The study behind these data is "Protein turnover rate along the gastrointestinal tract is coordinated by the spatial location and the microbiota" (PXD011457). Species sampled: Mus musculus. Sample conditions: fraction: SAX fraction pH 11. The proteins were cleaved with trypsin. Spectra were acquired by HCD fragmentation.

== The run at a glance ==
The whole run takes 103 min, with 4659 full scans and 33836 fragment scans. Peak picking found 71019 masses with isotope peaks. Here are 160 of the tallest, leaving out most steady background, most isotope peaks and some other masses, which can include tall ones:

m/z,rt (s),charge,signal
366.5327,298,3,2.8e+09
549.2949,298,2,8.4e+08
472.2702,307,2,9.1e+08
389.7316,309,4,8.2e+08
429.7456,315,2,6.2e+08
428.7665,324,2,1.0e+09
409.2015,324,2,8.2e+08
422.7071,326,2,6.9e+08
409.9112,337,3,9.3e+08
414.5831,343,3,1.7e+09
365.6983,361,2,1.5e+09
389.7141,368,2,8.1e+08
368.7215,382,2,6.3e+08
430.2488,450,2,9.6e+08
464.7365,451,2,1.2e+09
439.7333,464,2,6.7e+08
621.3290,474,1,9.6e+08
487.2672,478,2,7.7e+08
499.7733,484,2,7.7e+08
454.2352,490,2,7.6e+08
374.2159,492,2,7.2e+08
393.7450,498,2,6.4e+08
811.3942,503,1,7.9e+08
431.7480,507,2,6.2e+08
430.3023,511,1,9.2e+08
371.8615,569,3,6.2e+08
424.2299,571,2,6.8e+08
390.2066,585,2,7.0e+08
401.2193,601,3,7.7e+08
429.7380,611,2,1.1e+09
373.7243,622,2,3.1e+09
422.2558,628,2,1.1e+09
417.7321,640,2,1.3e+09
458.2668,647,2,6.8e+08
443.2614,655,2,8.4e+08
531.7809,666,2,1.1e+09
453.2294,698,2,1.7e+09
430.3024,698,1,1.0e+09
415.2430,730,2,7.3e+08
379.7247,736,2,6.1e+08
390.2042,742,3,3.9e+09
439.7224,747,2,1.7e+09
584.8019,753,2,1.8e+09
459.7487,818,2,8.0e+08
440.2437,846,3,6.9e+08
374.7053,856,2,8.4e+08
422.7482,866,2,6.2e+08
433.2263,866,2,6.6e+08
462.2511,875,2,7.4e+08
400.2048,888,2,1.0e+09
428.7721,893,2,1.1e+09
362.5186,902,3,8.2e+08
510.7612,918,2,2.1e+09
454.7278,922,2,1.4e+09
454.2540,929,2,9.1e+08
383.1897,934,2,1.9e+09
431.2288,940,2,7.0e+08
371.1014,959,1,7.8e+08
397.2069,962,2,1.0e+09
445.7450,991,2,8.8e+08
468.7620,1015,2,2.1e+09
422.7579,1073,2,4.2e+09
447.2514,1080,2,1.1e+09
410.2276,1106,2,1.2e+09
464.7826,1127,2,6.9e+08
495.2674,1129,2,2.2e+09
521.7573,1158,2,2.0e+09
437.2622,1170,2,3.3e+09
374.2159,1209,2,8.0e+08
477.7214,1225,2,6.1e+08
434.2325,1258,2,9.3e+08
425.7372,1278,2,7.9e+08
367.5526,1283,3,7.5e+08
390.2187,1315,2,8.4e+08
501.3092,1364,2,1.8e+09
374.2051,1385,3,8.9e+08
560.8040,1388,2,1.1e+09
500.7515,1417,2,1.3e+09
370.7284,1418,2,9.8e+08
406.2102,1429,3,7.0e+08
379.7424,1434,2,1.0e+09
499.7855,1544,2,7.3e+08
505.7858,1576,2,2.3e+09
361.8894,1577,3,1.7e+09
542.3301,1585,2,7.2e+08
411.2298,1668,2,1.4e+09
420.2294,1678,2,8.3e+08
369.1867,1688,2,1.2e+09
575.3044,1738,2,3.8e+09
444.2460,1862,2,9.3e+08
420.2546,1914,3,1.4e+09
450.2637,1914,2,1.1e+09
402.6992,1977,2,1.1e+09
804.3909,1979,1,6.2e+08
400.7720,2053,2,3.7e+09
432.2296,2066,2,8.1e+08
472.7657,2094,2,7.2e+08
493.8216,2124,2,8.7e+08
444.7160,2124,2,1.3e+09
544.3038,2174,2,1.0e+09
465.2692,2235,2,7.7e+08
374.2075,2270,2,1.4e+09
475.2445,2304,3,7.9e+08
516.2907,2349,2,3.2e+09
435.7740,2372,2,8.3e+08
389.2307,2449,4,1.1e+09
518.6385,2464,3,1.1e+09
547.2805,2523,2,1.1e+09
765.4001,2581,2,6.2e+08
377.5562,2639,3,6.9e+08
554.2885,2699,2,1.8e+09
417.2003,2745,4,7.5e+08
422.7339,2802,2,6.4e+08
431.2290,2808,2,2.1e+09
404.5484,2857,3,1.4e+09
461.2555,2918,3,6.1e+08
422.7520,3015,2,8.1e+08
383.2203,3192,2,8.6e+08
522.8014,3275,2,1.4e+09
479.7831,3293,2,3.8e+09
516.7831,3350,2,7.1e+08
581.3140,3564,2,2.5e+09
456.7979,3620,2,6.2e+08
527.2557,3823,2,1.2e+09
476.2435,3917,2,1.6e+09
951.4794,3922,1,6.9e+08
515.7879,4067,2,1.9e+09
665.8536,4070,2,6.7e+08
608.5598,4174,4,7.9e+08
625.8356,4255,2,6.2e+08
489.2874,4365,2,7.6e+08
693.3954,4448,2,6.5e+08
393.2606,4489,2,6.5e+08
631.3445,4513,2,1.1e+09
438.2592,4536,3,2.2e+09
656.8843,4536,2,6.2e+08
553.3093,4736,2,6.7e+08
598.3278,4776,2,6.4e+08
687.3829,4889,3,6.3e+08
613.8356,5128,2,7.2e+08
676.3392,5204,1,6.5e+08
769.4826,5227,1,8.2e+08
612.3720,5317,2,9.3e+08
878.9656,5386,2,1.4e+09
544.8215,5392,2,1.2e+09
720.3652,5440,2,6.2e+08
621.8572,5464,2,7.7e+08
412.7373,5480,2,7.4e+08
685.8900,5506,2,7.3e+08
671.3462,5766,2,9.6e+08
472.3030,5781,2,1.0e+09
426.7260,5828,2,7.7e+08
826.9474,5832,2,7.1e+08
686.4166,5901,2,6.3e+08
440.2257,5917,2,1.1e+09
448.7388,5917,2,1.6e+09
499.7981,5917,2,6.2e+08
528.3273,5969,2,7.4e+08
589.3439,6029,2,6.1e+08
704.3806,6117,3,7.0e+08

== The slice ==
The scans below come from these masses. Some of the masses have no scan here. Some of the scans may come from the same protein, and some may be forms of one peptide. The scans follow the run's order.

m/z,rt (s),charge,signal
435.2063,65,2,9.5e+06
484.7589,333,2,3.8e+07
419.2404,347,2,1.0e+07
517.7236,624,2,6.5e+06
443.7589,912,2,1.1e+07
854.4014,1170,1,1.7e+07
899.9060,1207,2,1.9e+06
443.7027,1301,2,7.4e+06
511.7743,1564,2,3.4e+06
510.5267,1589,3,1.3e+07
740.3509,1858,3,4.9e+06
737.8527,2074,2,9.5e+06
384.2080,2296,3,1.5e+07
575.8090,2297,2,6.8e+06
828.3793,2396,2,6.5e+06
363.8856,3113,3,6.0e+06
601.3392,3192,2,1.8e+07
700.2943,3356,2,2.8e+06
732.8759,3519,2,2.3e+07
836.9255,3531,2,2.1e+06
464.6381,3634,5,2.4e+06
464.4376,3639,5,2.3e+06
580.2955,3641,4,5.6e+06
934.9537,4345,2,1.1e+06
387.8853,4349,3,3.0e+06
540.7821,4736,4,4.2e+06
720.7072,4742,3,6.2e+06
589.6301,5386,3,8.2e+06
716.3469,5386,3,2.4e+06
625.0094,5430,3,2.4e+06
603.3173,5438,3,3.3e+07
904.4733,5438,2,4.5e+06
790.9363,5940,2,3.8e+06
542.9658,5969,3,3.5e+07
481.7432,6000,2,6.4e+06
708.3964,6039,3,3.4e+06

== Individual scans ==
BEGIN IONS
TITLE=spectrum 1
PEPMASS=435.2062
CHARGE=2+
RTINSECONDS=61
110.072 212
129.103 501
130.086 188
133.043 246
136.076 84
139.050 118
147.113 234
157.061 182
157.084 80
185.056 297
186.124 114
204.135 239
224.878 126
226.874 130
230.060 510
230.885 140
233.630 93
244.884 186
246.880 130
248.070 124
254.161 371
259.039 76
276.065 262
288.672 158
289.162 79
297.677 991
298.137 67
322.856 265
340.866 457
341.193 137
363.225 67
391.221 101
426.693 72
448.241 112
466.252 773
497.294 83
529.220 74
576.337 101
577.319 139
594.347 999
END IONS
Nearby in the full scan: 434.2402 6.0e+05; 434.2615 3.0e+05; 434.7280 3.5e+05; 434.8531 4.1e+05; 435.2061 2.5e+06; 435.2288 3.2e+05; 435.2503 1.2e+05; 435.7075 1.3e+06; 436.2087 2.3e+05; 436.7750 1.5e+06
Assignments: imm(H) at 110.072, y1-H2O at 129.103, y1-NH3 at 130.086, a1 at 133.043, y1 at 147.113, y2-H2O at 186.124, y2 at 204.135, a2 at 248.070, internal-PR at 254.161, b2 at 276.065, y5-NH3^2 at 289.162, y5^2 at 297.677, y3 at 341.193, internal-PRH at 391.221, p-NH3^2 at 426.693, internal-PRHG at 448.241, y4 at 497.294, b4 at 529.220, y5-NH3 at 577.319, y5 at 594.347
Putative IDs:
1. C(cam)DPRHGK 99%
Source protein: Tubulin alpha-1A chain (Tuba1a, P68369) (or a close relative)

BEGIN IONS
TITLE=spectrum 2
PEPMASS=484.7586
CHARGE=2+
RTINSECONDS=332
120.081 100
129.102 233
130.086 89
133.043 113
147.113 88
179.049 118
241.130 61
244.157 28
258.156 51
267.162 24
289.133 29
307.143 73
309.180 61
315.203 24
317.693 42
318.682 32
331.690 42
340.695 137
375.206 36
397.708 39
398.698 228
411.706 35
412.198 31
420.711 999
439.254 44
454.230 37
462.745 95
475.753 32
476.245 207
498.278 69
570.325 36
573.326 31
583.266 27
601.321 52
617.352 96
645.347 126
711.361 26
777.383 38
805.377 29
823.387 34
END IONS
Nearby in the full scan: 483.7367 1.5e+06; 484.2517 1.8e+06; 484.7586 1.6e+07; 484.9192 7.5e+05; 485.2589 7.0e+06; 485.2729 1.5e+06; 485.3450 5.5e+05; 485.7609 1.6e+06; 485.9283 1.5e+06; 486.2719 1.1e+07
Assignments: imm(F) at 120.081, y1-H2O at 129.102, y1-NH3 at 130.086, imm(C(cam)) at 133.043, y1 at 147.113, b2-NH3 at 241.130, b2 at 258.156, y2-H2O at 289.133, y2 at 307.143, b5^2 at 331.690, b6^2 at 411.706, p-H2O^2 at 475.753, p-NH3^2 at 476.245, b4-NH3 at 498.278, b5-NH3 at 645.347, y5 at 711.361, b6-NH3 at 805.377
Putative IDs:
1. TRRTFC(cam)K 95%
Source protein: Large ribosomal subunit protein eL42 (Rpl36a, P83882)

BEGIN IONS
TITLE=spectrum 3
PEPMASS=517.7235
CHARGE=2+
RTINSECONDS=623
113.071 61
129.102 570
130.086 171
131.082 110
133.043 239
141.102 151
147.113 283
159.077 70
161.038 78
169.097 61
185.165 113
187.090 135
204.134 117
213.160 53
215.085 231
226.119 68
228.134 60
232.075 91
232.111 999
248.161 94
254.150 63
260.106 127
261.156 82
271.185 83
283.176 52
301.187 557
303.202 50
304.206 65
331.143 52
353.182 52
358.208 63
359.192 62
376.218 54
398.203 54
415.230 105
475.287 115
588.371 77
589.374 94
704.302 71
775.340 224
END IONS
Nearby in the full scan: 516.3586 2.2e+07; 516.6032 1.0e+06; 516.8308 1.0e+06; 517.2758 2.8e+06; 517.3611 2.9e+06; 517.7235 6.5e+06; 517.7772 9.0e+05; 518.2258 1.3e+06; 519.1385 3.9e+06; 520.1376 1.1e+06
Assignments: y1-H2O at 129.102, y1-NH3 at 130.086, a1 at 133.043, y1 at 147.113, y2 at 204.134, internal-AC(cam) at 232.075, a2 at 232.111, b2 at 260.106, y3-H2O at 283.176, y3 at 301.187, b3 at 331.143, y4-NH3 at 398.203, y4 at 415.230, y6 at 704.302, y7 at 775.340
Putative IDs:
1. C(cam)VAC(cam)ENPGK 99%
Source protein: E3 SUMO-protein ligase RanBP2 (Ranbp2, Q9ERU9)

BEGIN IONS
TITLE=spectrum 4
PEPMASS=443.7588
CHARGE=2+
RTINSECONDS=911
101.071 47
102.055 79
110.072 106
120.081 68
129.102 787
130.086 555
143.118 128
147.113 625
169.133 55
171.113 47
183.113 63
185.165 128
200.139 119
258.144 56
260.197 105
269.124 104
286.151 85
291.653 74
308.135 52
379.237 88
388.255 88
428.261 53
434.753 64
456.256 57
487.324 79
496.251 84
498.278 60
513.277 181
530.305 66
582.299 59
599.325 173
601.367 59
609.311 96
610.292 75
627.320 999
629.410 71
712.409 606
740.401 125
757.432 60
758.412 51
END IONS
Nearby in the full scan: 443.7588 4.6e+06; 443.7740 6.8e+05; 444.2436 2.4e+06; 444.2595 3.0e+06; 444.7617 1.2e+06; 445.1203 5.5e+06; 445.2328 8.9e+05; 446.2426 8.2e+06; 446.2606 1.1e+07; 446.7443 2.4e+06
Assignments: a1 at 102.055, y1-H2O at 129.102, y1-NH3 at 130.086, internal-GL-CO at 143.118, y1 at 147.113, internal-GL at 171.113, y2 at 260.197, b2-NH3 at 269.124, b2 at 286.151, y7^2 at 379.237, a4 at 428.261, p-H2O^2 at 434.753, b4 at 456.256, b5-NH3 at 496.251, b5 at 513.277, a6 at 599.325, y6 at 601.367, b6-H2O at 609.311, b6-NH3 at 610.292, b6 at 627.320, a7 at 712.409, b7 at 740.401
Putative IDs:
1. ERGLGNLK 99%
Source protein: E3 SUMO-protein ligase RanBP2 (Ranbp2, Q9ERU9)

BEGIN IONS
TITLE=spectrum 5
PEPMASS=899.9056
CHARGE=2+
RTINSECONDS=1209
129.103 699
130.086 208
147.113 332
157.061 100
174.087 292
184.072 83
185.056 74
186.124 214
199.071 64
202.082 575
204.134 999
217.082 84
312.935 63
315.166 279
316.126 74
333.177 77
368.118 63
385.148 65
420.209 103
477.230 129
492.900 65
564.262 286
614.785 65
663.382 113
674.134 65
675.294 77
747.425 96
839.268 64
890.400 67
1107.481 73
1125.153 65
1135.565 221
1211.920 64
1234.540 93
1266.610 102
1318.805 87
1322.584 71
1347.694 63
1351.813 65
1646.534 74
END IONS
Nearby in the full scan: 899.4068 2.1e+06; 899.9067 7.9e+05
Assignments: y1-H2O at 129.103, y1-NH3 at 130.086, y1 at 147.113, a2 at 174.087, b2-H2O at 184.072, b2-NH3 at 185.056, y2-H2O at 186.124, internal-SE-H2O at 199.071, b2 at 202.082, y2 at 204.134, internal-SE at 217.082, y3-H2O at 315.166, b3 at 316.126, y3 at 333.177, b4-H2O at 385.148, y4 at 420.209, y5 at 477.230, y6 at 564.262, y7-NH3 at 675.294, p-H2O^2 at 890.400, y11 at 1135.565, b11 at 1234.540, y12 at 1266.610
Putative IDs:
1. NSNSEMTSRVQSGSEGK at M+1 99%
Source protein: E3 SUMO-protein ligase RanBP2 (Ranbp2, Q9ERU9)

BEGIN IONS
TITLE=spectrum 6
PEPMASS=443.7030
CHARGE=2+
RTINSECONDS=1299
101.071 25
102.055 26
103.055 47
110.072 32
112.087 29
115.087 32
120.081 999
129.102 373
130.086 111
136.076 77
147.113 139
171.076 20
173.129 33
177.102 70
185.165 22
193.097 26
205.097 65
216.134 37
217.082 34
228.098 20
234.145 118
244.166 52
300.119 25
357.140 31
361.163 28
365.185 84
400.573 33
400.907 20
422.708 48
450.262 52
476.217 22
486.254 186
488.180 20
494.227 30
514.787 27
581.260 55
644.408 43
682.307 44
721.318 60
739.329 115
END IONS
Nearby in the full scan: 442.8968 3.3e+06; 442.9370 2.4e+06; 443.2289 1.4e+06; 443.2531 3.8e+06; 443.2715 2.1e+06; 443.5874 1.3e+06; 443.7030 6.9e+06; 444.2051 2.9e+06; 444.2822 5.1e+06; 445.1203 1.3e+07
Assignments: imm(E) at 102.055, imm(F) at 120.081, y1-H2O at 129.102, y1-NH3 at 130.086, y1 at 147.113, a2 at 177.102, b2 at 205.097, y2-H2O at 216.134, internal-SE at 217.082, y2 at 234.145, y7-H2O^2 at 361.163, y3 at 365.185, y4-H2O at 476.217, y4 at 494.227, y5 at 581.260, y6 at 682.307, y7-H2O at 721.318, y7 at 739.329
Putative IDs:
1. FGTSEMSK 99%
Source protein: E3 SUMO-protein ligase RanBP2 (Ranbp2, Q9ERU9)

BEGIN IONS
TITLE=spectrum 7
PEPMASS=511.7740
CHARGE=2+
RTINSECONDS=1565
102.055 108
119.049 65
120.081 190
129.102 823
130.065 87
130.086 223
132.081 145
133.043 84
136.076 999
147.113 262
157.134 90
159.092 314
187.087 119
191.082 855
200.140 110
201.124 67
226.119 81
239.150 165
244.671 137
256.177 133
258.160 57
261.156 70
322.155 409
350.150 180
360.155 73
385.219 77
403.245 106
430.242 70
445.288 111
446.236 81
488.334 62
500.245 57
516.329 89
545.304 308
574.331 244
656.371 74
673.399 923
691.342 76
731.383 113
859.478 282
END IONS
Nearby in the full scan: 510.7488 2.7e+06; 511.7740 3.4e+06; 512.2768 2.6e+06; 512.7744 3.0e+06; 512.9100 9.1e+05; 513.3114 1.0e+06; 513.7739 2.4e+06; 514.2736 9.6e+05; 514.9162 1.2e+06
Assignments: imm(E) at 102.055, y1-H2O at 129.102, y1-NH3 at 130.086, imm(Y) at 136.076, y1 at 147.113, imm(W) at 159.092, y2-H2O at 200.140, y2-NH3 at 201.124, a2 at 322.155, b2 at 350.150, internal-VER at 385.219, y7^2 at 430.242, y4 at 445.288, y5 at 574.331, y6-NH3 at 656.371, y6 at 673.399, y7 at 859.478
Putative IDs:
1. YWVERAAK 99%
Source protein: E3 SUMO-protein ligase RanBP2 (Ranbp2, Q9ERU9)

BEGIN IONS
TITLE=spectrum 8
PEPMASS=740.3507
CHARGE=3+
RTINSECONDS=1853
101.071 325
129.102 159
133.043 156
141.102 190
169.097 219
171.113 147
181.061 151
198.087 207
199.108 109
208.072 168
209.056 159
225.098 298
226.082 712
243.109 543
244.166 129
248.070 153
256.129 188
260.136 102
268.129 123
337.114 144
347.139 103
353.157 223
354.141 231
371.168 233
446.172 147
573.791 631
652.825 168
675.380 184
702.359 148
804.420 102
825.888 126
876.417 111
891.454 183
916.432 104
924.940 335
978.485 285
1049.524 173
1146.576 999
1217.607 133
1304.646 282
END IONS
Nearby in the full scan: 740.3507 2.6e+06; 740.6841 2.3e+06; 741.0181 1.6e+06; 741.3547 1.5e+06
Assignments: a1 at 101.071, y1-H2O at 129.102, imm(C(cam)) at 133.043, internal-AP-CO at 141.102, internal-AP at 169.097, internal-PT-CO at 171.113, internal-PT at 199.108, b2-H2O at 225.098, b2-NH3 at 226.082, b2 at 243.109, y2 at 244.166, internal-SC(cam) at 248.070, internal-SAP at 256.129, internal-SC(cam)V at 347.139, b3-H2O at 353.157, b3-NH3 at 354.141, b3 at 371.168, internal-PTSC(cam) at 446.172, y11^2 at 573.791, y13^2 at 652.825, y6 at 675.380, y14^2 at 702.359, y7 at 804.420, y16^2 at 825.888, y17^2 at 876.417, y8 at 891.454, y18-NH3^2 at 916.432, y18^2 at 924.940, y9 at 978.485, y10 at 1049.524, y11 at 1146.576, y12 at 1217.607, y13 at 1304.646
Putative IDs:
1. QNQPTSC(cam)VSAPASSETSRSPK 99%
Source protein: E3 SUMO-protein ligase RanBP2 (Ranbp2, Q9ERU9)

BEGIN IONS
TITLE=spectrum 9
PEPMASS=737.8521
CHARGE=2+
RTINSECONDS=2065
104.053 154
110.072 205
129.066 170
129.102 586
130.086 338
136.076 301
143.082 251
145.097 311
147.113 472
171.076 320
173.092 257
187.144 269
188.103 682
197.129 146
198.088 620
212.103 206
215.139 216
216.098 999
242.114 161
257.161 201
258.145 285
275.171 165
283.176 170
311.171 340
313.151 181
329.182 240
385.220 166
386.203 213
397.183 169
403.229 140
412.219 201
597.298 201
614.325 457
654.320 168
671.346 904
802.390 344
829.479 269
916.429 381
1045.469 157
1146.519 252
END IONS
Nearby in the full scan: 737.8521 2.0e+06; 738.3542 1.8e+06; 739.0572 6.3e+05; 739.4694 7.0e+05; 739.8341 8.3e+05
Assignments: imm(M) at 104.053, y1-H2O at 129.102, y1-NH3 at 130.086, y1 at 147.113, internal-TL-CO at 187.144, a2 at 188.103, internal-TL-H2O at 197.129, b2-H2O at 198.088, internal-PN at 212.103, internal-TL at 215.139, b2 at 216.098, y2-H2O at 257.161, y2-NH3 at 258.145, y2 at 275.171, b3-H2O at 311.171, b3 at 329.182, y3-H2O at 385.220, y3-NH3 at 386.203, internal-GPNQ at 397.183, y3 at 403.229, b4-H2O at 412.219, y5-NH3 at 597.298, y5 at 614.325, y6-NH3 at 654.320, y6 at 671.346, y7 at 802.390, y8 at 916.429, y9 at 1045.469, y10 at 1146.519
Putative IDs:
1. NTLTENMGPNQQK 99%
Source protein: E3 SUMO-protein ligase RanBP2 (Ranbp2, Q9ERU9)

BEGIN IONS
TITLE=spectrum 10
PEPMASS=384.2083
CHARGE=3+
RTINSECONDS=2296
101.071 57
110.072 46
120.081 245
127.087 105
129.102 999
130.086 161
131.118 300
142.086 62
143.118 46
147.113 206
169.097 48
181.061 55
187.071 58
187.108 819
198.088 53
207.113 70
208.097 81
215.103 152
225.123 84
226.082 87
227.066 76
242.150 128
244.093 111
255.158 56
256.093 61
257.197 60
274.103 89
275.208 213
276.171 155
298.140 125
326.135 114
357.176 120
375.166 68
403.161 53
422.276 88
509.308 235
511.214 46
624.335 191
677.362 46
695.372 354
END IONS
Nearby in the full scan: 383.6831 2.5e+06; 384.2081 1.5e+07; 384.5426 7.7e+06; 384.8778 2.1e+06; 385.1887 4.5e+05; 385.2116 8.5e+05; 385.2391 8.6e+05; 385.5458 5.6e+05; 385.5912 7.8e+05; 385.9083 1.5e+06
Assignments: imm(Q) at 101.071, imm(F) at 120.081, y1-H2O at 129.102, y1-NH3 at 130.086, y1 at 147.113, b2-NH3 at 225.123, b2 at 242.150, y4^2 at 255.158, internal-ADS-H2O at 256.093, y2-H2O at 257.197, internal-ADS at 274.103, y2 at 275.208, b3 at 357.176, y3 at 422.276, y4 at 509.308, y5 at 624.335, y6-H2O at 677.362, y6 at 695.372
Putative IDs:
1. LQDVADSFKK 99%
Source protein: E3 SUMO-protein ligase RanBP2 (Ranbp2, Q9ERU9)

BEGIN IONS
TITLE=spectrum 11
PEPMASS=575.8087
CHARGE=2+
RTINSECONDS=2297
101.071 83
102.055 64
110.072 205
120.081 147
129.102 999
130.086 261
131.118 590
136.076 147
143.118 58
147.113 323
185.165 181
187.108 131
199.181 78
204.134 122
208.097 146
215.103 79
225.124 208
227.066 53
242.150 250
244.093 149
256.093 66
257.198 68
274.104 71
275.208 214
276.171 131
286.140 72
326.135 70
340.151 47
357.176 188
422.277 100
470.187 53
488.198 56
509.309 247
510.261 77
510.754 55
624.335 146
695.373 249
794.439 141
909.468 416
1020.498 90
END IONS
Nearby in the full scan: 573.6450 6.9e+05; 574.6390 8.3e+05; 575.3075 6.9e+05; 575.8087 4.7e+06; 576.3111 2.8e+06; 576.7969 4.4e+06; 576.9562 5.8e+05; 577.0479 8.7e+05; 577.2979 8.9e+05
Same neutral mass as scan 10, in a different charge state and at about the same time. Recurring here: scan 10's b2, b3, y1, y2, y3, y4, y5 and y6.
Assignments: imm(Q) at 101.071, imm(F) at 120.081, y1-H2O at 129.102, y1-NH3 at 130.086, y1 at 147.113, internal-DV-CO at 187.108, internal-DV at 215.103, b2-NH3 at 225.124, b2 at 242.150, internal-QD at 244.093, internal-ADS-H2O at 256.093, y2-H2O at 257.198, internal-ADS at 274.104, y2 at 275.208, internal-FK at 276.171, internal-DVA at 286.140, b3-NH3 at 340.151, b3 at 357.176, y3 at 422.277, y4 at 509.309, b5-NH3 at 510.261, y9-NH3^2 at 510.754, y5 at 624.335, y6 at 695.373, y7 at 794.439, y8 at 909.468, y9-NH3 at 1020.498
Putative IDs:
1. LQDVADSFKK 99%
Source protein: E3 SUMO-protein ligase RanBP2 (Ranbp2, Q9ERU9)

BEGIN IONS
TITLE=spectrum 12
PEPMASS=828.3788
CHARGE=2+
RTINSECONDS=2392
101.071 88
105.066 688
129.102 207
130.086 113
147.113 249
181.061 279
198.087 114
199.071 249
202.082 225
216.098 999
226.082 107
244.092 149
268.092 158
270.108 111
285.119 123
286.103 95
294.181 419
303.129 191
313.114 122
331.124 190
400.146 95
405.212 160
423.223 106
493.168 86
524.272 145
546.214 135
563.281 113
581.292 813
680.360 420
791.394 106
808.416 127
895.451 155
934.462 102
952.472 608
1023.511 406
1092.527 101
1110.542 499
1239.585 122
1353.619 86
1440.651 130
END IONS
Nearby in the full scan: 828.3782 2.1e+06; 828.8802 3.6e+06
Assignments: imm(Q) at 101.071, y1-H2O at 129.102, y1-NH3 at 130.086, y1 at 147.113, b2-H2O at 198.087, b2-NH3 at 199.071, internal-SN at 202.082, b2 at 216.098, internal-NE-H2O at 226.082, internal-NE at 244.092, b3-H2O at 285.119, b3-NH3 at 286.103, y2 at 294.181, b3 at 303.129, internal-SNE-H2O at 313.114, internal-SNE at 331.124, b4-NH3 at 400.146, y3-H2O at 405.212, y3 at 423.223, y4 at 524.272, b5 at 546.214, y5-H2O at 563.281, y5 at 581.292, y6 at 680.360, y7-NH3 at 791.394, y7 at 808.416, y8 at 895.451, y9-H2O at 934.462, y9 at 952.472, y10 at 1023.511, y11-H2O at 1092.527, y11 at 1110.542, y12 at 1239.585, y13 at 1353.619, y14 at 1440.651
Putative IDs:
1. SQSNESAGSQVGTEFK 99%
Source protein: E3 SUMO-protein ligase RanBP2 (Ranbp2, Q9ERU9)

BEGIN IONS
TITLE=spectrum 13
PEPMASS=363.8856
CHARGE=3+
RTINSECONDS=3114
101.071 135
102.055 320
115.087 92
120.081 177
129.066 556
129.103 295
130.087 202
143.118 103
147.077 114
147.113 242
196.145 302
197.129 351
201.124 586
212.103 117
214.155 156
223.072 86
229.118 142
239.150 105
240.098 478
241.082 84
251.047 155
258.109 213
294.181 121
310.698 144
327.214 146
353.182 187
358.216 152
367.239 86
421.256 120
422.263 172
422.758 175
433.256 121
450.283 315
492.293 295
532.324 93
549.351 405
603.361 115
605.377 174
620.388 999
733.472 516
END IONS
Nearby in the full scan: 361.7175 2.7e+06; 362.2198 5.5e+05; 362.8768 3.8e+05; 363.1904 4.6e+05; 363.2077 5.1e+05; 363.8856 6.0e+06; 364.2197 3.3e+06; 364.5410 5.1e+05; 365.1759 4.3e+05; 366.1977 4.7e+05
Assignments: imm(Q) at 101.071, imm(E) at 102.055, imm(F) at 120.081, y1-H2O at 129.103, y1-NH3 at 130.087, y1 at 147.113, a2 at 201.124, b2 at 229.118, internal-EQ-H2O at 240.098, internal-EQ at 258.109, y2 at 294.181, y5^2 at 310.698, internal-AVR at 327.214, y6^2 at 367.239, y7-NH3^2 at 422.758, y3-NH3 at 433.256, y3 at 450.283, y4-NH3 at 532.324, y4 at 549.351, y5-NH3 at 603.361, y5 at 620.388, y6 at 733.472
Putative IDs:
1. VEQLAVRFK 99%
Source protein: E3 SUMO-protein ligase RanBP2 (Ranbp2, Q9ERU9)

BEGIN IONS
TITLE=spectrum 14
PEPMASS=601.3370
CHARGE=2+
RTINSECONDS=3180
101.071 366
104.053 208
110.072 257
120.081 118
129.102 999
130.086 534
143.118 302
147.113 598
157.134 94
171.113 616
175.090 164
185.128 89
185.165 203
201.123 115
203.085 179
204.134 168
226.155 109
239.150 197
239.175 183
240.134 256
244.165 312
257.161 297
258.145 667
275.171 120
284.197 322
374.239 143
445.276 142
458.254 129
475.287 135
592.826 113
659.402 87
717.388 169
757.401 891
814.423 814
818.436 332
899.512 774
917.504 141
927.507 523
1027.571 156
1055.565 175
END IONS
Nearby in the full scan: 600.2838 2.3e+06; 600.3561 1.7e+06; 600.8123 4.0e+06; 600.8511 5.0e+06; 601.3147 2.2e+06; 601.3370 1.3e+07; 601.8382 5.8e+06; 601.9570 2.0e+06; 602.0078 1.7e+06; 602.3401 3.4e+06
Assignments: imm(Q) at 101.071, imm(M) at 104.053, y1-H2O at 129.102, y1-NH3 at 130.086, y1 at 147.113, internal-LA-CO at 157.134, a2 at 175.090, internal-LA at 185.128, b2 at 203.085, y2-H2O at 257.161, y2-NH3 at 258.145, y2 at 275.171, y4 at 445.276, b4 at 458.254, p-NH3^2 at 592.826, b7 at 757.401, b8 at 814.423, a9 at 899.512, b9 at 927.507, a10 at 1027.571, b10 at 1055.565
Putative IDs:
1. MAVRLADGLQK 90%
Source protein: Junction plakoglobin (Jup, Q02257)
Likely also present: VAIVTGANTGIGK [z=2] - b2 at 171.113, y2 at 204.134, b3 at 284.197, y4 at 374.239, y5 at 475.287, y8 at 717.388, y9 at 818.436, y10 at 917.504

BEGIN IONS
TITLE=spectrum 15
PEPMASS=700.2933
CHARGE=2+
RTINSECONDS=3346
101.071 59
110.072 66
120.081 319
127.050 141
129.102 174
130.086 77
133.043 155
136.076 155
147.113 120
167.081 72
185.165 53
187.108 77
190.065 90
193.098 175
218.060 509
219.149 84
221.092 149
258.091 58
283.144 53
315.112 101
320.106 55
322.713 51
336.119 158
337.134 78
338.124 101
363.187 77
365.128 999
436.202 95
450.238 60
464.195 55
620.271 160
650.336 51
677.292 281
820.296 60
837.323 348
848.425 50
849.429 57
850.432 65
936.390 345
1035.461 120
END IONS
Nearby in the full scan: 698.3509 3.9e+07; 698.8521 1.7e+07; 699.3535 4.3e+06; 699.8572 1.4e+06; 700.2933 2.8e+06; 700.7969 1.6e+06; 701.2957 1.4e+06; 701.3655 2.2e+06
Assignments: imm(F) at 120.081, y1-H2O at 129.102, y1-NH3 at 130.086, a1 at 133.043, y1 at 147.113, a2 at 190.065, b2 at 218.060, internal-PC(cam) at 258.091, internal-C(cam)GP at 315.112, a3 at 337.134, y3 at 363.187, b3 at 365.128, a4 at 436.202, b4 at 464.195, y5 at 620.271, y6 at 677.292, y7-NH3 at 820.296, y7 at 837.323, y8 at 936.390, y9 at 1035.461
Putative IDs:
1. C(cam)GFVVC(cam)GPC(cam)SEK 99%
Source protein: Pleckstrin homology domain-containing family F member 2 (Plekhf2, Q91WB4)

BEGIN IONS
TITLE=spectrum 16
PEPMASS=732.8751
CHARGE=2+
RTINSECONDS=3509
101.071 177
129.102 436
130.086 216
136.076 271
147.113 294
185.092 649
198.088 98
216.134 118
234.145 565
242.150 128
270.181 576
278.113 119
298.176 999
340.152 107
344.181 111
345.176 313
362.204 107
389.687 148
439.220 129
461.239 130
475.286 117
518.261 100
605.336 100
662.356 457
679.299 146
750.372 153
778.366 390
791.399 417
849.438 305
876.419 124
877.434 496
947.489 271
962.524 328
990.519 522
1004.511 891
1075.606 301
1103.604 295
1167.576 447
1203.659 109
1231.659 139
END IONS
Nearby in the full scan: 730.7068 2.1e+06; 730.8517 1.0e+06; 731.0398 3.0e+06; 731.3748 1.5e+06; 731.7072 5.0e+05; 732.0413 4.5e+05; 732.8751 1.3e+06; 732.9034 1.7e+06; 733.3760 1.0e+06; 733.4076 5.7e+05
Assignments: y1-H2O at 129.102, y1-NH3 at 130.086, imm(Y) at 136.076, y1 at 147.113, b2 at 185.092, y2-H2O at 216.134, y2 at 234.145, a3 at 270.181, internal-YGG at 278.113, b3 at 298.176, b4 at 461.239, b5 at 518.261, y6 at 605.336, y7 at 662.356, y8 at 791.399, y10 at 947.489, y11 at 1004.511, y12 at 1167.576
Putative IDs:
1. (ac)-AALYGGVEGGGTRSK 99%
Source protein: N-acetyl-D-glucosamine kinase (Nagk, Q9QZ08)

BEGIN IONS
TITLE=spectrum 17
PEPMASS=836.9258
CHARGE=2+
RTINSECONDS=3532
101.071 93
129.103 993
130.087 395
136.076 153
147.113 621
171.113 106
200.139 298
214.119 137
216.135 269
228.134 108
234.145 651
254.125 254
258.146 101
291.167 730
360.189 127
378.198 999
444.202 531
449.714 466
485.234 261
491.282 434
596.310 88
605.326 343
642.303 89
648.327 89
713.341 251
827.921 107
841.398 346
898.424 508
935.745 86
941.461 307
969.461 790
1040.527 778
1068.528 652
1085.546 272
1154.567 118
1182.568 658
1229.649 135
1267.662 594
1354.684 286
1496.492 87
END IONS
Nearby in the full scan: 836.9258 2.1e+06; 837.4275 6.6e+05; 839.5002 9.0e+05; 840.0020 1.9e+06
Assignments: imm(Q) at 101.071, y1-H2O at 129.103, y1-NH3 at 130.087, y1 at 147.113, internal-AV at 171.113, internal-NL-CO at 200.139, internal-VN at 214.119, y2-H2O at 216.135, internal-NL at 228.134, y2 at 234.145, internal-LSG at 258.146, y3 at 291.167, y4-H2O at 360.189, y4 at 378.198, b3 at 444.202, b8^2 at 449.714, b9^2 at 485.234, y5 at 491.282, y6 at 605.326, b5 at 642.303, b12^2 at 648.327, b6 at 713.341, p-H2O^2 at 827.921, b7 at 841.398, b8 at 898.424, a9 at 941.461, b9 at 969.461, a10 at 1040.527, b10 at 1068.528, a11 at 1154.567, b11 at 1182.568, y13 at 1229.649
Putative IDs:
1. (ac)-MNRPTAQGAVNLSGSK 99%
Source protein: Membrane-spanning 4-domains subfamily A member 8 (Ms4a8, Q99N10)

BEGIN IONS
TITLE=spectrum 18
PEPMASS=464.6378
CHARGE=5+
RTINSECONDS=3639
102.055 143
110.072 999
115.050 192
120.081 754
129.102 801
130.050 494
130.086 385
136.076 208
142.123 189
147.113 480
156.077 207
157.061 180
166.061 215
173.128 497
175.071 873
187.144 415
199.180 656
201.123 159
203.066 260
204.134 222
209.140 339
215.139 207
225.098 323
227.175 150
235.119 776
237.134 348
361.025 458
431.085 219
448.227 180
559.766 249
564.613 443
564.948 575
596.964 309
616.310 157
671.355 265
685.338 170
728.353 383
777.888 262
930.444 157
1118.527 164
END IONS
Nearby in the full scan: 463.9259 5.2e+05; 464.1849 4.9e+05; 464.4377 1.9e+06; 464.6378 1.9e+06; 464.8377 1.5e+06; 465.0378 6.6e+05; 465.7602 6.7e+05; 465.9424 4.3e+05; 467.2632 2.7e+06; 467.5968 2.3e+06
Assignments: imm(E) at 102.055, imm(H) at 110.072, y1-H2O at 129.102, y1-NH3 at 130.086, y1 at 147.113, a2 at 175.071, b2 at 203.066, y2 at 204.134, y10^2 at 559.766, y15^3 at 564.613, y15^3 isotope at 564.948, y16^3 at 596.964, y11^2 at 616.310, y13^2 at 728.353, y14^2 at 777.888, y8 at 930.444, y10 at 1118.527
Putative IDs:
1. DSLITPHVSHLSTPRESPC(cam)GK at M+1 99%
Source protein: E3 SUMO-protein ligase RanBP2 (Ranbp2, Q9ERU9)

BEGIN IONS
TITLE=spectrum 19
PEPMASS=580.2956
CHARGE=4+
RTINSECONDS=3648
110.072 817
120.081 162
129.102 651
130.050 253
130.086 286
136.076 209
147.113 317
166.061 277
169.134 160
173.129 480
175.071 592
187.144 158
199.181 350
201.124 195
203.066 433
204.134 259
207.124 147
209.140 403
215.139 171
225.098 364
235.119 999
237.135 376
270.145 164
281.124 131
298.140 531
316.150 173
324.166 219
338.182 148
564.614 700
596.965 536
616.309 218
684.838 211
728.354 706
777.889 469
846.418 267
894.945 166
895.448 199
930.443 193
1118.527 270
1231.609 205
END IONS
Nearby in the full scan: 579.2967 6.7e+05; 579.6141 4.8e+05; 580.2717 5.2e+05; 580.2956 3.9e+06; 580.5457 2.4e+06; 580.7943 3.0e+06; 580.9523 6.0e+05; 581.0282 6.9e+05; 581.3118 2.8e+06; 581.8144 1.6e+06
Assignments: imm(H) at 110.072, y1-H2O at 129.102, y1-NH3 at 130.086, y1 at 147.113, internal-SL-CO at 173.129, a2 at 175.071, internal-IT-CO at 187.144, internal-SL at 201.124, b2 at 203.066, y2 at 204.134, internal-PH-CO at 207.124, internal-HV-CO at 209.140, internal-IT at 215.139, internal-SH at 225.098, internal-PH at 235.119, internal-HV at 237.135, b3-H2O at 298.140, b3 at 316.150, internal-HVS at 324.166, internal-SHL at 338.182, y15^3 at 564.614, y16^3 at 596.965, y11^2 at 616.309, y12^2 at 684.838, y13^2 at 728.354, y14^2 at 777.889, y15^2 at 846.418, y16^2 at 894.945, y16^2 isotope at 895.448, y8 at 930.443, y10 at 1118.527, y11 at 1231.609
Putative IDs:
1. DSLITPHVSHLSTPRESPC(cam)GK 99%
Source protein: E3 SUMO-protein ligase RanBP2 (Ranbp2, Q9ERU9)

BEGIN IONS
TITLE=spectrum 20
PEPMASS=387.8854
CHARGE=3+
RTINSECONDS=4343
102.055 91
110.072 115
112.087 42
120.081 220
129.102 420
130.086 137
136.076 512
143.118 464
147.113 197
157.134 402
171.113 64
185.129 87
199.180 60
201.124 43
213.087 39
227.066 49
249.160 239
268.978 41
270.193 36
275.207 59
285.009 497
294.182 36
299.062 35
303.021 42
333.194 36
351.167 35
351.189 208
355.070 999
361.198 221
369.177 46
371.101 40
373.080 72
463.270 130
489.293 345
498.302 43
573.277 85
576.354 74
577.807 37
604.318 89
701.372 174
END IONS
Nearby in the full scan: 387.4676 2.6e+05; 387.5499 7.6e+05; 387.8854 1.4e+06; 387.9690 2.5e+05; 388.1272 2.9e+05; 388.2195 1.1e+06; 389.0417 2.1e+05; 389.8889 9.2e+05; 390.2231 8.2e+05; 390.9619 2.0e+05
Assignments: imm(R-NH3) at 112.087, y1-H2O at 129.102, y1-NH3 at 130.086, imm(Y) at 136.076, y1 at 147.113, a2 at 157.134, b2 at 185.129, y5^2 at 351.189, y3 at 489.293, y4 at 604.318, y5 at 701.372
Putative IDs:
1. ALLYPDWRK 98%
Source protein: Butyrophilin-like protein 1 (Btnl1, Q7TST0)

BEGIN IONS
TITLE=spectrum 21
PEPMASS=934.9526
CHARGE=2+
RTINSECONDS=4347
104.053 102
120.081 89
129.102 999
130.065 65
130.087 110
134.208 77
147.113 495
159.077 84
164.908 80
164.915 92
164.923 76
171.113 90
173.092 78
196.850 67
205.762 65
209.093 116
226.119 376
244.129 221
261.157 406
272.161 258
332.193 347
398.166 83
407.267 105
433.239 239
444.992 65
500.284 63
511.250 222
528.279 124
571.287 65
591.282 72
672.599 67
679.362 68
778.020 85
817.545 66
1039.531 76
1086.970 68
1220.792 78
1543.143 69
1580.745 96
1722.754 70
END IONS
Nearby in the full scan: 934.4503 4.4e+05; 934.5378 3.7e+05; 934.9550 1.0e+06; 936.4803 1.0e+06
Assignments: imm(M) at 104.053, imm(F) at 120.081, y1-H2O at 129.102, y1-NH3 at 130.087, y1 at 147.113, b2 at 159.077, y2-NH3 at 244.129, y2 at 261.157, b3 at 272.161, y3 at 332.193, y4 at 433.239, y9 at 1039.531
Putative IDs:
1. TGLENAQDRFATMTANK at M+1 90%
Source protein: E3 SUMO-protein ligase RanBP2 (Ranbp2, Q9ERU9)

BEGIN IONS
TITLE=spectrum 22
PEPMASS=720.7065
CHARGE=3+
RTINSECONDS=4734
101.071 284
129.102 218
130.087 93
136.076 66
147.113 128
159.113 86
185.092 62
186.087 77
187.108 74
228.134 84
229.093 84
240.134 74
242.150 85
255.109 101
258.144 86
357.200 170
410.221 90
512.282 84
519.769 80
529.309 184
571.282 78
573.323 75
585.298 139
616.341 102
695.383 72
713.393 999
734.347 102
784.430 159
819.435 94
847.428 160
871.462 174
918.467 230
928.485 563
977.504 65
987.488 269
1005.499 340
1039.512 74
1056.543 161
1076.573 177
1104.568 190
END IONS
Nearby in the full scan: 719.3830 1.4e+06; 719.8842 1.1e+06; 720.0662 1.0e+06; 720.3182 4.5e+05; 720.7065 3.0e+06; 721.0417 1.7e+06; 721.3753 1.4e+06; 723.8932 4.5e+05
Assignments: imm(Q) at 101.071, y1-H2O at 129.102, y1-NH3 at 130.087, imm(Y) at 136.076, y1 at 147.113, internal-SV-CO at 159.113, internal-PS at 185.092, internal-QG at 186.087, internal-SV at 187.108, internal-VQ at 228.134, a3 at 258.144, y6^2 at 357.200, y4-NH3 at 512.282, y10-H2O^2 at 519.769, y4 at 529.309, b5 at 571.282, y5 at 616.341, y6-H2O at 695.383, y6 at 713.393, b6 at 734.347, y7 at 784.430, a7 at 819.435, b7 at 847.428, y8 at 871.462, b8 at 918.467, y9 at 928.485, a9 at 977.504, b9-H2O at 987.488, b9 at 1005.499, y10-NH3 at 1039.512, y10 at 1056.543, a10 at 1076.573, b10 at 1104.568
Putative IDs:
1. ADVERYIASVQGSAPSPREK 99%
Source protein: E3 SUMO-protein ligase RanBP2 (Ranbp2, Q9ERU9)

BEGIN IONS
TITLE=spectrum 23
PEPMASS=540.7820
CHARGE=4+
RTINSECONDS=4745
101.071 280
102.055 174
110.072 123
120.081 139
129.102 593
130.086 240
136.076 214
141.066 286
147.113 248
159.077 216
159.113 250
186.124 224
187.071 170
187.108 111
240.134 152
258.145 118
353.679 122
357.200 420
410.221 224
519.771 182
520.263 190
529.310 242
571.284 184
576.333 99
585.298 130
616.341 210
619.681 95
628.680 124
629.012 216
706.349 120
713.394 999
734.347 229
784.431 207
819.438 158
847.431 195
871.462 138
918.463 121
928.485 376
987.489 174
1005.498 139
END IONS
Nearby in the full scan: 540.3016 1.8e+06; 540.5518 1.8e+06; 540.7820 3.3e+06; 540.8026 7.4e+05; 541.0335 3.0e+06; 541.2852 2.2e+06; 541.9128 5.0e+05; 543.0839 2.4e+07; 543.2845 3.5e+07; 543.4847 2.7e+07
Same neutral mass as scan 22, in a different charge state and at about the same time. The peaks in common include that scan's y1, y4, y5, y6, y6^2, y7, y8 and y9.
Assignments: imm(Q) at 101.071, imm(E) at 102.055, y1-H2O at 129.102, y1-NH3 at 130.086, imm(Y) at 136.076, y1 at 147.113, a2 at 159.077, internal-SV-CO at 159.113, b2 at 187.071, internal-SV at 187.108, a3 at 258.145, y6^2 at 357.200, y10-H2O^2 at 519.771, y10-NH3^2 at 520.263, y4 at 529.310, b5 at 571.284, y5 at 616.341, a6 at 706.349, y6 at 713.394, b6 at 734.347, y7 at 784.431, a7 at 819.438, b7 at 847.431, y8 at 871.462, b8 at 918.463, y9 at 928.485, b9-H2O at 987.489, b9 at 1005.498
Putative IDs:
1. ADVERYIASVQGSAPSPREK 99%
Source protein: E3 SUMO-protein ligase RanBP2 (Ranbp2, Q9ERU9)

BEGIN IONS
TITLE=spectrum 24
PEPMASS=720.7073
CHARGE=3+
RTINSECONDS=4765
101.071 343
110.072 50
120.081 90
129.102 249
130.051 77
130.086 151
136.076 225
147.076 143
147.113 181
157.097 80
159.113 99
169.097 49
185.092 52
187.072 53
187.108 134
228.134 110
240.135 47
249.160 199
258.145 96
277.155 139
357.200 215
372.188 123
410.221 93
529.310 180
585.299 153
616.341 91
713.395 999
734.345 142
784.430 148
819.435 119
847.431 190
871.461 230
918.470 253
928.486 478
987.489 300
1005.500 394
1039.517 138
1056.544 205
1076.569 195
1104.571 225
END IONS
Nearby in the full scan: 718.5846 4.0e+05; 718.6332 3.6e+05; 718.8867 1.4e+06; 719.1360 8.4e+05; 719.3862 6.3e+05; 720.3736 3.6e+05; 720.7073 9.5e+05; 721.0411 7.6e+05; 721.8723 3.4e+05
The same neutral mass as scan 23, in a different charge state and at about the same time. Shared peaks include scan 23's y1, y4, y5, y6, y6^2, y7, y8 and y9.
Assignments: imm(Q) at 101.071, y1-H2O at 129.102, y1-NH3 at 130.086, imm(Y) at 136.076, y1 at 147.113, internal-PS-CO at 157.097, internal-SV-CO at 159.113, internal-AP at 169.097, internal-PS at 185.092, b2 at 187.072, internal-SV at 187.108, internal-VQ at 228.134, internal-YI-CO at 249.160, a3 at 258.145, internal-YI at 277.155, y6^2 at 357.200, internal-SVQG at 372.188, y4 at 529.310, y5 at 616.341, y6 at 713.395, b6 at 734.345, y7 at 784.430, a7 at 819.435, b7 at 847.431, y8 at 871.461, b8 at 918.470, y9 at 928.486, b9-H2O at 987.489, b9 at 1005.500, y10-NH3 at 1039.517, y10 at 1056.544, a10 at 1076.569, b10 at 1104.571
Putative IDs:
1. ADVERYIASVQGSAPSPREK 99%
Source protein: E3 SUMO-protein ligase RanBP2 (Ranbp2, Q9ERU9)

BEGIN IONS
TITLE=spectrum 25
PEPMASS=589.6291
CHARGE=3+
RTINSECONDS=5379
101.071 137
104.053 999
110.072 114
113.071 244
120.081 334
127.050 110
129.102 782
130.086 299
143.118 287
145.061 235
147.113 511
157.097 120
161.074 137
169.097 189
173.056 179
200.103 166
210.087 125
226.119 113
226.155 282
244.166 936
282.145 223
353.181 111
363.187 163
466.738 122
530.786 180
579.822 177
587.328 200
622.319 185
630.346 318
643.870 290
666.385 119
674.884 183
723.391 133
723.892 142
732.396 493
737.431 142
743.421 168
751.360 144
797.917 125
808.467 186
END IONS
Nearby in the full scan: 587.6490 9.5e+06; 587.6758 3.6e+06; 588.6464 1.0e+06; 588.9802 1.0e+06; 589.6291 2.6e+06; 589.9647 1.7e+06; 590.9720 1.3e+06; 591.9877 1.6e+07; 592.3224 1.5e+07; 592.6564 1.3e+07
Assignments: imm(M) at 104.053, imm(F) at 120.081, y1-H2O at 129.102, y1-NH3 at 130.086, a2 at 145.061, y1 at 147.113, y3-H2O^2 at 157.097, b2 at 173.056, y2-H2O at 226.155, y2 at 244.166, y6 at 622.319, y12^2 at 674.884, y13-H2O^2 at 723.391, y13-H2O^2 isotope at 723.892, y13^2 at 732.396, y7 at 751.360, y14^2 at 797.917
Putative IDs:
1. DGMDTVRKIESFGSPK 90%
Source protein: E3 SUMO-protein ligase RanBP2 (Ranbp2, Q9ERU9)
Likely also present: KGVNLPGAAVDLPAVSEK [z=3] - y3 at 363.187, y6 at 630.346, b8 at 737.431, b9 at 808.467

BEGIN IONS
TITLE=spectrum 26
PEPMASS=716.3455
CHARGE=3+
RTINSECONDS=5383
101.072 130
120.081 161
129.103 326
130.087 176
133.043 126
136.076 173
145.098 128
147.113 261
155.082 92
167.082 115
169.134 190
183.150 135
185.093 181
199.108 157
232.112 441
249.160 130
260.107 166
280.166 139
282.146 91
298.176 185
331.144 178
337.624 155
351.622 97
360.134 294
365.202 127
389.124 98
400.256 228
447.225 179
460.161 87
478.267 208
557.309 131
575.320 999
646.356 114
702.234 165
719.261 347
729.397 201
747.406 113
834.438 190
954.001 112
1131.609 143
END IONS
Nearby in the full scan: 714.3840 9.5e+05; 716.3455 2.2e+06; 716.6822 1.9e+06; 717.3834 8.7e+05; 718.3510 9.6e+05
Assignments: imm(F) at 120.081, y1-H2O at 129.103, y1-NH3 at 130.087, a1 at 133.043, y1 at 147.113, internal-PS-H2O at 167.082, internal-PS at 185.093, internal-TP at 199.108, a2 at 232.112, b2 at 260.107, internal-PVT-H2O at 280.166, internal-PPS at 282.146, internal-PVT at 298.176, b3 at 331.144, y7-H2O^2 at 365.202, internal-C(cam)NN at 389.124, internal-AC(cam)NN at 460.161, y4 at 478.267, y5-H2O at 557.309, y5 at 575.320, y6 at 646.356, b6-NH3 at 702.234, b6 at 719.261, y7-H2O at 729.397, y7 at 747.406, y8 at 834.438, y11 at 1131.609
Putative IDs:
1. C(cam)VAC(cam)NNPVTPSLSTAPPSFK 99%
Source protein: E3 SUMO-protein ligase RanBP2 (Ranbp2, Q9ERU9)

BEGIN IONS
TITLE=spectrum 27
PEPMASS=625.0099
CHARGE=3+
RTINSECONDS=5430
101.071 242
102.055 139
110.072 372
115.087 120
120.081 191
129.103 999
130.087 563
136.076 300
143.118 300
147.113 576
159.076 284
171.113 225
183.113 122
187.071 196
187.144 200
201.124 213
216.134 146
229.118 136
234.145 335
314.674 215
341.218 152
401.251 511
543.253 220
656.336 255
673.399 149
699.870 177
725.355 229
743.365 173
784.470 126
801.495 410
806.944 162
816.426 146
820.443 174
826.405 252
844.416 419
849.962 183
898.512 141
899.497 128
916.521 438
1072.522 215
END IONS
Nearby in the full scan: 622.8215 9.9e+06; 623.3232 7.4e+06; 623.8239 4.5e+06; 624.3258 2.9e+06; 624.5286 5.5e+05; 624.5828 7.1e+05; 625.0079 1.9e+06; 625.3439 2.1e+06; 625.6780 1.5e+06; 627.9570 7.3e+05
Assignments: imm(Q) at 101.071, imm(E) at 102.055, y1-H2O at 129.103, y1-NH3 at 130.087, internal-GL-CO at 143.118, y1 at 147.113, a2 at 159.076, internal-GL at 171.113, internal-IS-H2O at 183.113, b2 at 187.071, internal-IS at 201.124, y2-H2O at 216.134, internal-LN(deam) at 229.118, y2 at 234.145, y7^2 at 401.251, b5 at 543.253, b6 at 656.336, b13^2 at 699.870, b7-H2O at 725.355, b7 at 743.365, y7-NH3 at 784.470, y7 at 801.495, a8 at 816.426, b15^2 at 820.443, b8-H2O at 826.405, b8 at 844.416, y8-H2O at 898.512, y8-NH3 at 899.497, y8 at 916.521, b10 at 1072.522
Putative IDs:
1. DAERAISTLN(deam)GLRLQSK 99%
Source protein: ELAV-like protein 1 (Elavl1, P70372)

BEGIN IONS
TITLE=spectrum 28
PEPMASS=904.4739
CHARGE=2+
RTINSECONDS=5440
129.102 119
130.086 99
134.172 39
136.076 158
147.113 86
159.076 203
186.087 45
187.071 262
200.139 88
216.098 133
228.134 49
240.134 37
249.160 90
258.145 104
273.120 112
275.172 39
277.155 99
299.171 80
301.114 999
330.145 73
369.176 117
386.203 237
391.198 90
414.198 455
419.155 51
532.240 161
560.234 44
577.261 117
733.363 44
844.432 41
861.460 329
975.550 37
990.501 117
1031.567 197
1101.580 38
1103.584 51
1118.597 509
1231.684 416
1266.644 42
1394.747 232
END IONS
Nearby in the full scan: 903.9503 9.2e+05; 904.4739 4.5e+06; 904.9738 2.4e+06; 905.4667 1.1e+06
Assignments: y1-H2O at 129.102, y1-NH3 at 130.086, imm(Y) at 136.076, y1 at 147.113, a2 at 159.076, internal-AN at 186.087, b2 at 187.071, internal-NL-CO at 200.139, internal-NL at 228.134, internal-LY-CO at 249.160, y2-NH3 at 258.145, a3 at 273.120, y2 at 275.172, internal-LY at 277.155, internal-ANL at 299.171, b3 at 301.114, a4 at 386.203, internal-NLY at 391.198, b4 at 414.198, b5-NH3 at 560.234, b5 at 577.261, y7-NH3 at 844.432, y7 at 861.460, y9 at 1031.567, y10-NH3 at 1101.580, y10 at 1118.597, y11 at 1231.684, y12 at 1394.747
Putative IDs:
1. DANLYISGLPRTMTQK 99%
Source protein: ELAV-like protein 1 (Elavl1, P70372)

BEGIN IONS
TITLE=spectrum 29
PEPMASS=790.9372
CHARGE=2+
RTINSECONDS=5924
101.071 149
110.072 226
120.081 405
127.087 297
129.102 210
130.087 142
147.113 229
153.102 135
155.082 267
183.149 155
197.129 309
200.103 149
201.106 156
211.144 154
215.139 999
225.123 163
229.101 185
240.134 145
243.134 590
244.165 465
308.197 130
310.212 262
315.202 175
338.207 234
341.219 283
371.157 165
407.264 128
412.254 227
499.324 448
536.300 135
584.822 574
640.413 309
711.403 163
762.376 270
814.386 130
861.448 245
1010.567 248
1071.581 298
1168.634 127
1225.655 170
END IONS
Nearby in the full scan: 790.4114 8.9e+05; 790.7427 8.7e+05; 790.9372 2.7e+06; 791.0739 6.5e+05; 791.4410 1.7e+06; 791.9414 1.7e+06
Assignments: imm(F) at 120.081, internal-GP-CO at 127.087, y1-H2O at 129.102, y1-NH3 at 130.087, y1 at 147.113, internal-GP at 155.082, internal-PL-CO at 183.149, internal-PL at 211.144, a2 at 215.139, b2-H2O at 225.123, b2 at 243.134, y2 at 244.165, internal-PPL at 308.197, internal-PLV at 310.212, y3 at 315.202, b3-H2O at 338.207, internal-PPLV at 407.264, y10^2 at 536.300, y11^2 at 584.822, y7 at 762.376, y8 at 861.448, y10 at 1071.581, y11 at 1168.634, y12 at 1225.655
Putative IDs:
1. ELLGPPLVENGFAPK 99%
Source protein: E3 SUMO-protein ligase RanBP2 (Ranbp2, Q9ERU9)

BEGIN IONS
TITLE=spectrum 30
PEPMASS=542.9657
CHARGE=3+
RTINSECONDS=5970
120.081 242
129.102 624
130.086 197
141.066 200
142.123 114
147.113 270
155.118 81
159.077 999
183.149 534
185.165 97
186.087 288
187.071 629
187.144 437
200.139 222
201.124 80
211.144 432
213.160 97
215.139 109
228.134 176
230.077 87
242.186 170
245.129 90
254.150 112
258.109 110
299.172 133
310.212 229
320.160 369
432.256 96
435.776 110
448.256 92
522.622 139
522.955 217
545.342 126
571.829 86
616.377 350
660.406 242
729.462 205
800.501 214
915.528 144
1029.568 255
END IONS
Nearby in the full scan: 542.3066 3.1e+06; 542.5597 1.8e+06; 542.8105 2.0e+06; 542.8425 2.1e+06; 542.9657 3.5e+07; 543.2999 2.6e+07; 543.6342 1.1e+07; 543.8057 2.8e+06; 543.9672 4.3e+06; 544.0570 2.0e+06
Assignments: y1-H2O at 129.102, y1-NH3 at 130.086, y1 at 147.113, a2 at 159.077, b2 at 187.071, b3 at 258.109, internal-ANL at 299.172, y3 at 432.256, y4 at 545.342, y10^2 at 571.829, y5 at 616.377, y6 at 729.462, y7 at 800.501, y8 at 915.528, y9 at 1029.568
Putative IDs:
1. DAANLLNDALAIREK 99%
Source protein: Kinesin light chain 1 (Klc1, O88447)

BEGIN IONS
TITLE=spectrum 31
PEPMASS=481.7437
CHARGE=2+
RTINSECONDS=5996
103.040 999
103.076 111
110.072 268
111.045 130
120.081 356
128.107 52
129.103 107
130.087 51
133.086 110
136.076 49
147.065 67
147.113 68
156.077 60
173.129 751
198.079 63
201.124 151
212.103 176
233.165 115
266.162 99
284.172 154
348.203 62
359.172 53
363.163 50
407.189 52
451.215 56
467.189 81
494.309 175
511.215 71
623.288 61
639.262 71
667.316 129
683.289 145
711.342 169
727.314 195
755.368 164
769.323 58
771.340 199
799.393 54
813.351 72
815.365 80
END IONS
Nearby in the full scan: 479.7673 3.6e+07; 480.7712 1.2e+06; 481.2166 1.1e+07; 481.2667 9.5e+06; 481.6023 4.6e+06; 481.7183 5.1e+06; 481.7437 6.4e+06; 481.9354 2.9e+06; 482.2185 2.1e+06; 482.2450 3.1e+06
Assignments: none
Putative IDs: unassigned

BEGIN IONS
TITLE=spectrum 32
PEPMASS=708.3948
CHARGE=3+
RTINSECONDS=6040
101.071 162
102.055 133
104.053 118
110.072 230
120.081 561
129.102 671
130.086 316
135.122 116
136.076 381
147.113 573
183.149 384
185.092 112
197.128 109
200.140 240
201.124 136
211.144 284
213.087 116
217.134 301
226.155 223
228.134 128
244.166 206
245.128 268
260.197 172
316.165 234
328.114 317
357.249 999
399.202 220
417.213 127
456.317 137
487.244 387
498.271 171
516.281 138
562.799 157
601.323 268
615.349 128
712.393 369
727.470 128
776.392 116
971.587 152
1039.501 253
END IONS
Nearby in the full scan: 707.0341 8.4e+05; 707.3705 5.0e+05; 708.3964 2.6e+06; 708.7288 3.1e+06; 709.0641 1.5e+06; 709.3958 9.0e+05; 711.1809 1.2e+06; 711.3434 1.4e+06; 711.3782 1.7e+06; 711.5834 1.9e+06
Assignments: imm(F) at 120.081, y1-H2O at 129.102, y1-NH3 at 130.086, y1 at 147.113, internal-LP-CO at 183.149, internal-PD-CO at 185.092, internal-VP at 197.128, internal-TV at 201.124, internal-LP at 211.144, internal-PD at 213.087, internal-PF-CO at 217.134, internal-PK at 226.155, internal-PF at 245.128, y2 at 260.197, internal-PFA at 316.165, internal-PDD at 328.114, y3 at 357.249, internal-PFAT at 417.213, y4 at 456.317, b4 at 487.244, internal-PFATV at 516.281, internal-PFATVV at 615.349, b6 at 712.393, y7 at 727.470, b14-NH3^2 at 776.392, y9 at 971.587, b9 at 1039.501
Putative IDs:
1. GRIC(cam)PKPDDLPFATVVPLK 99%
Source protein: Beta-2-glycoprotein 1 (Apoh, Q01339)

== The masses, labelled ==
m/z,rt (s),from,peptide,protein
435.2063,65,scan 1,C(cam)DPRHGK,Tuba1a (or a close relative)
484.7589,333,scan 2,TRRTFC(cam)K,Rpl36a
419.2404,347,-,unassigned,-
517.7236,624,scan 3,C(cam)VAC(cam)ENPGK,Ranbp2
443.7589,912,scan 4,ERGLGNLK,Ranbp2
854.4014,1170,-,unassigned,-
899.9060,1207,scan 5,NSNSEMTSRVQSGSEGK at M+1,Ranbp2
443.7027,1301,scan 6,FGTSEMSK,Ranbp2
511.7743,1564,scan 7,YWVERAAK,Ranbp2
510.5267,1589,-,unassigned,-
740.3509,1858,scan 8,QNQPTSC(cam)VSAPASSETSRSPK,Ranbp2
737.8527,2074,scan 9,NTLTENMGPNQQK,Ranbp2
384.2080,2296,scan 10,LQDVADSFKK,Ranbp2
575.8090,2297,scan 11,LQDVADSFKK,Ranbp2
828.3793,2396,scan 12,SQSNESAGSQVGTEFK,Ranbp2
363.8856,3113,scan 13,VEQLAVRFK,Ranbp2
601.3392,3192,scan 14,MAVRLADGLQK,Jup
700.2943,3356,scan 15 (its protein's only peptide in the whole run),C(cam)GFVVC(cam)GPC(cam)SEK,Plekhf2 (rests on one peptide)
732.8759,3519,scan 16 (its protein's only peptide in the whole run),(ac)-AALYGGVEGGGTRSK,Nagk (rests on one peptide)
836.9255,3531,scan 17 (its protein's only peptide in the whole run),(ac)-MNRPTAQGAVNLSGSK,Ms4a8 (rests on one peptide)
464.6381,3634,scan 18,DSLITPHVSHLSTPRESPC(cam)GK at M+1,Ranbp2
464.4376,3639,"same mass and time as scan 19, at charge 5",DSLITPHVSHLSTPRESPC(cam)GK,Ranbp2
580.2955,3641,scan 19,DSLITPHVSHLSTPRESPC(cam)GK,Ranbp2
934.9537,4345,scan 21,TGLENAQDRFATMTANK at M+1,Ranbp2
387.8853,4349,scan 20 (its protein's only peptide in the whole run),ALLYPDWRK,Btnl1 (rests on one peptide)
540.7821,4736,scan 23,ADVERYIASVQGSAPSPREK,Ranbp2
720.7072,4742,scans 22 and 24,ADVERYIASVQGSAPSPREK,Ranbp2
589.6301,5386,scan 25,DGMDTVRKIESFGSPK,Ranbp2
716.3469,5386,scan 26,C(cam)VAC(cam)NNPVTPSLSTAPPSFK,Ranbp2
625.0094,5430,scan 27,DAERAISTLN(deam)GLRLQSK,Elavl1
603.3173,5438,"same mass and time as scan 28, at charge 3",DANLYISGLPRTMTQK,Elavl1
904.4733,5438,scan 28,DANLYISGLPRTMTQK,Elavl1
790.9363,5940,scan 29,ELLGPPLVENGFAPK,Ranbp2
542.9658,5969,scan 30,DAANLLNDALAIREK,Klc1
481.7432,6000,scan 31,unassigned,-
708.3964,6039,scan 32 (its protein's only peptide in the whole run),GRIC(cam)PKPDDLPFATVVPLK,Apoh (rests on one peptide)

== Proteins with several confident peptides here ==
- Scans 3, 4, 5, 6, 7, 8, 9, 10, 11, 12, 13, 18, 19, 21, 22, 23, 24, 25, 26 and 29: 16 peptides of E3 SUMO-protein ligase RanBP2 (Ranbp2, Q9ERU9). These scans cover residues 6-25, 116-123, 1103-1115, 1379-1410, 1489-1497, 1518-1545, 1587-1607, 1662-1677, 1891-1898, 2262-2271, 2283-2303, 2393-2409, 2846-2854 and 3023-3038 of its 3053 residues.
- Scans 27 and 28: 2 peptides of ELAV-like protein 1 (Elavl1, P70372). These scans cover residues 73-89 and 105-120 of its 326 residues.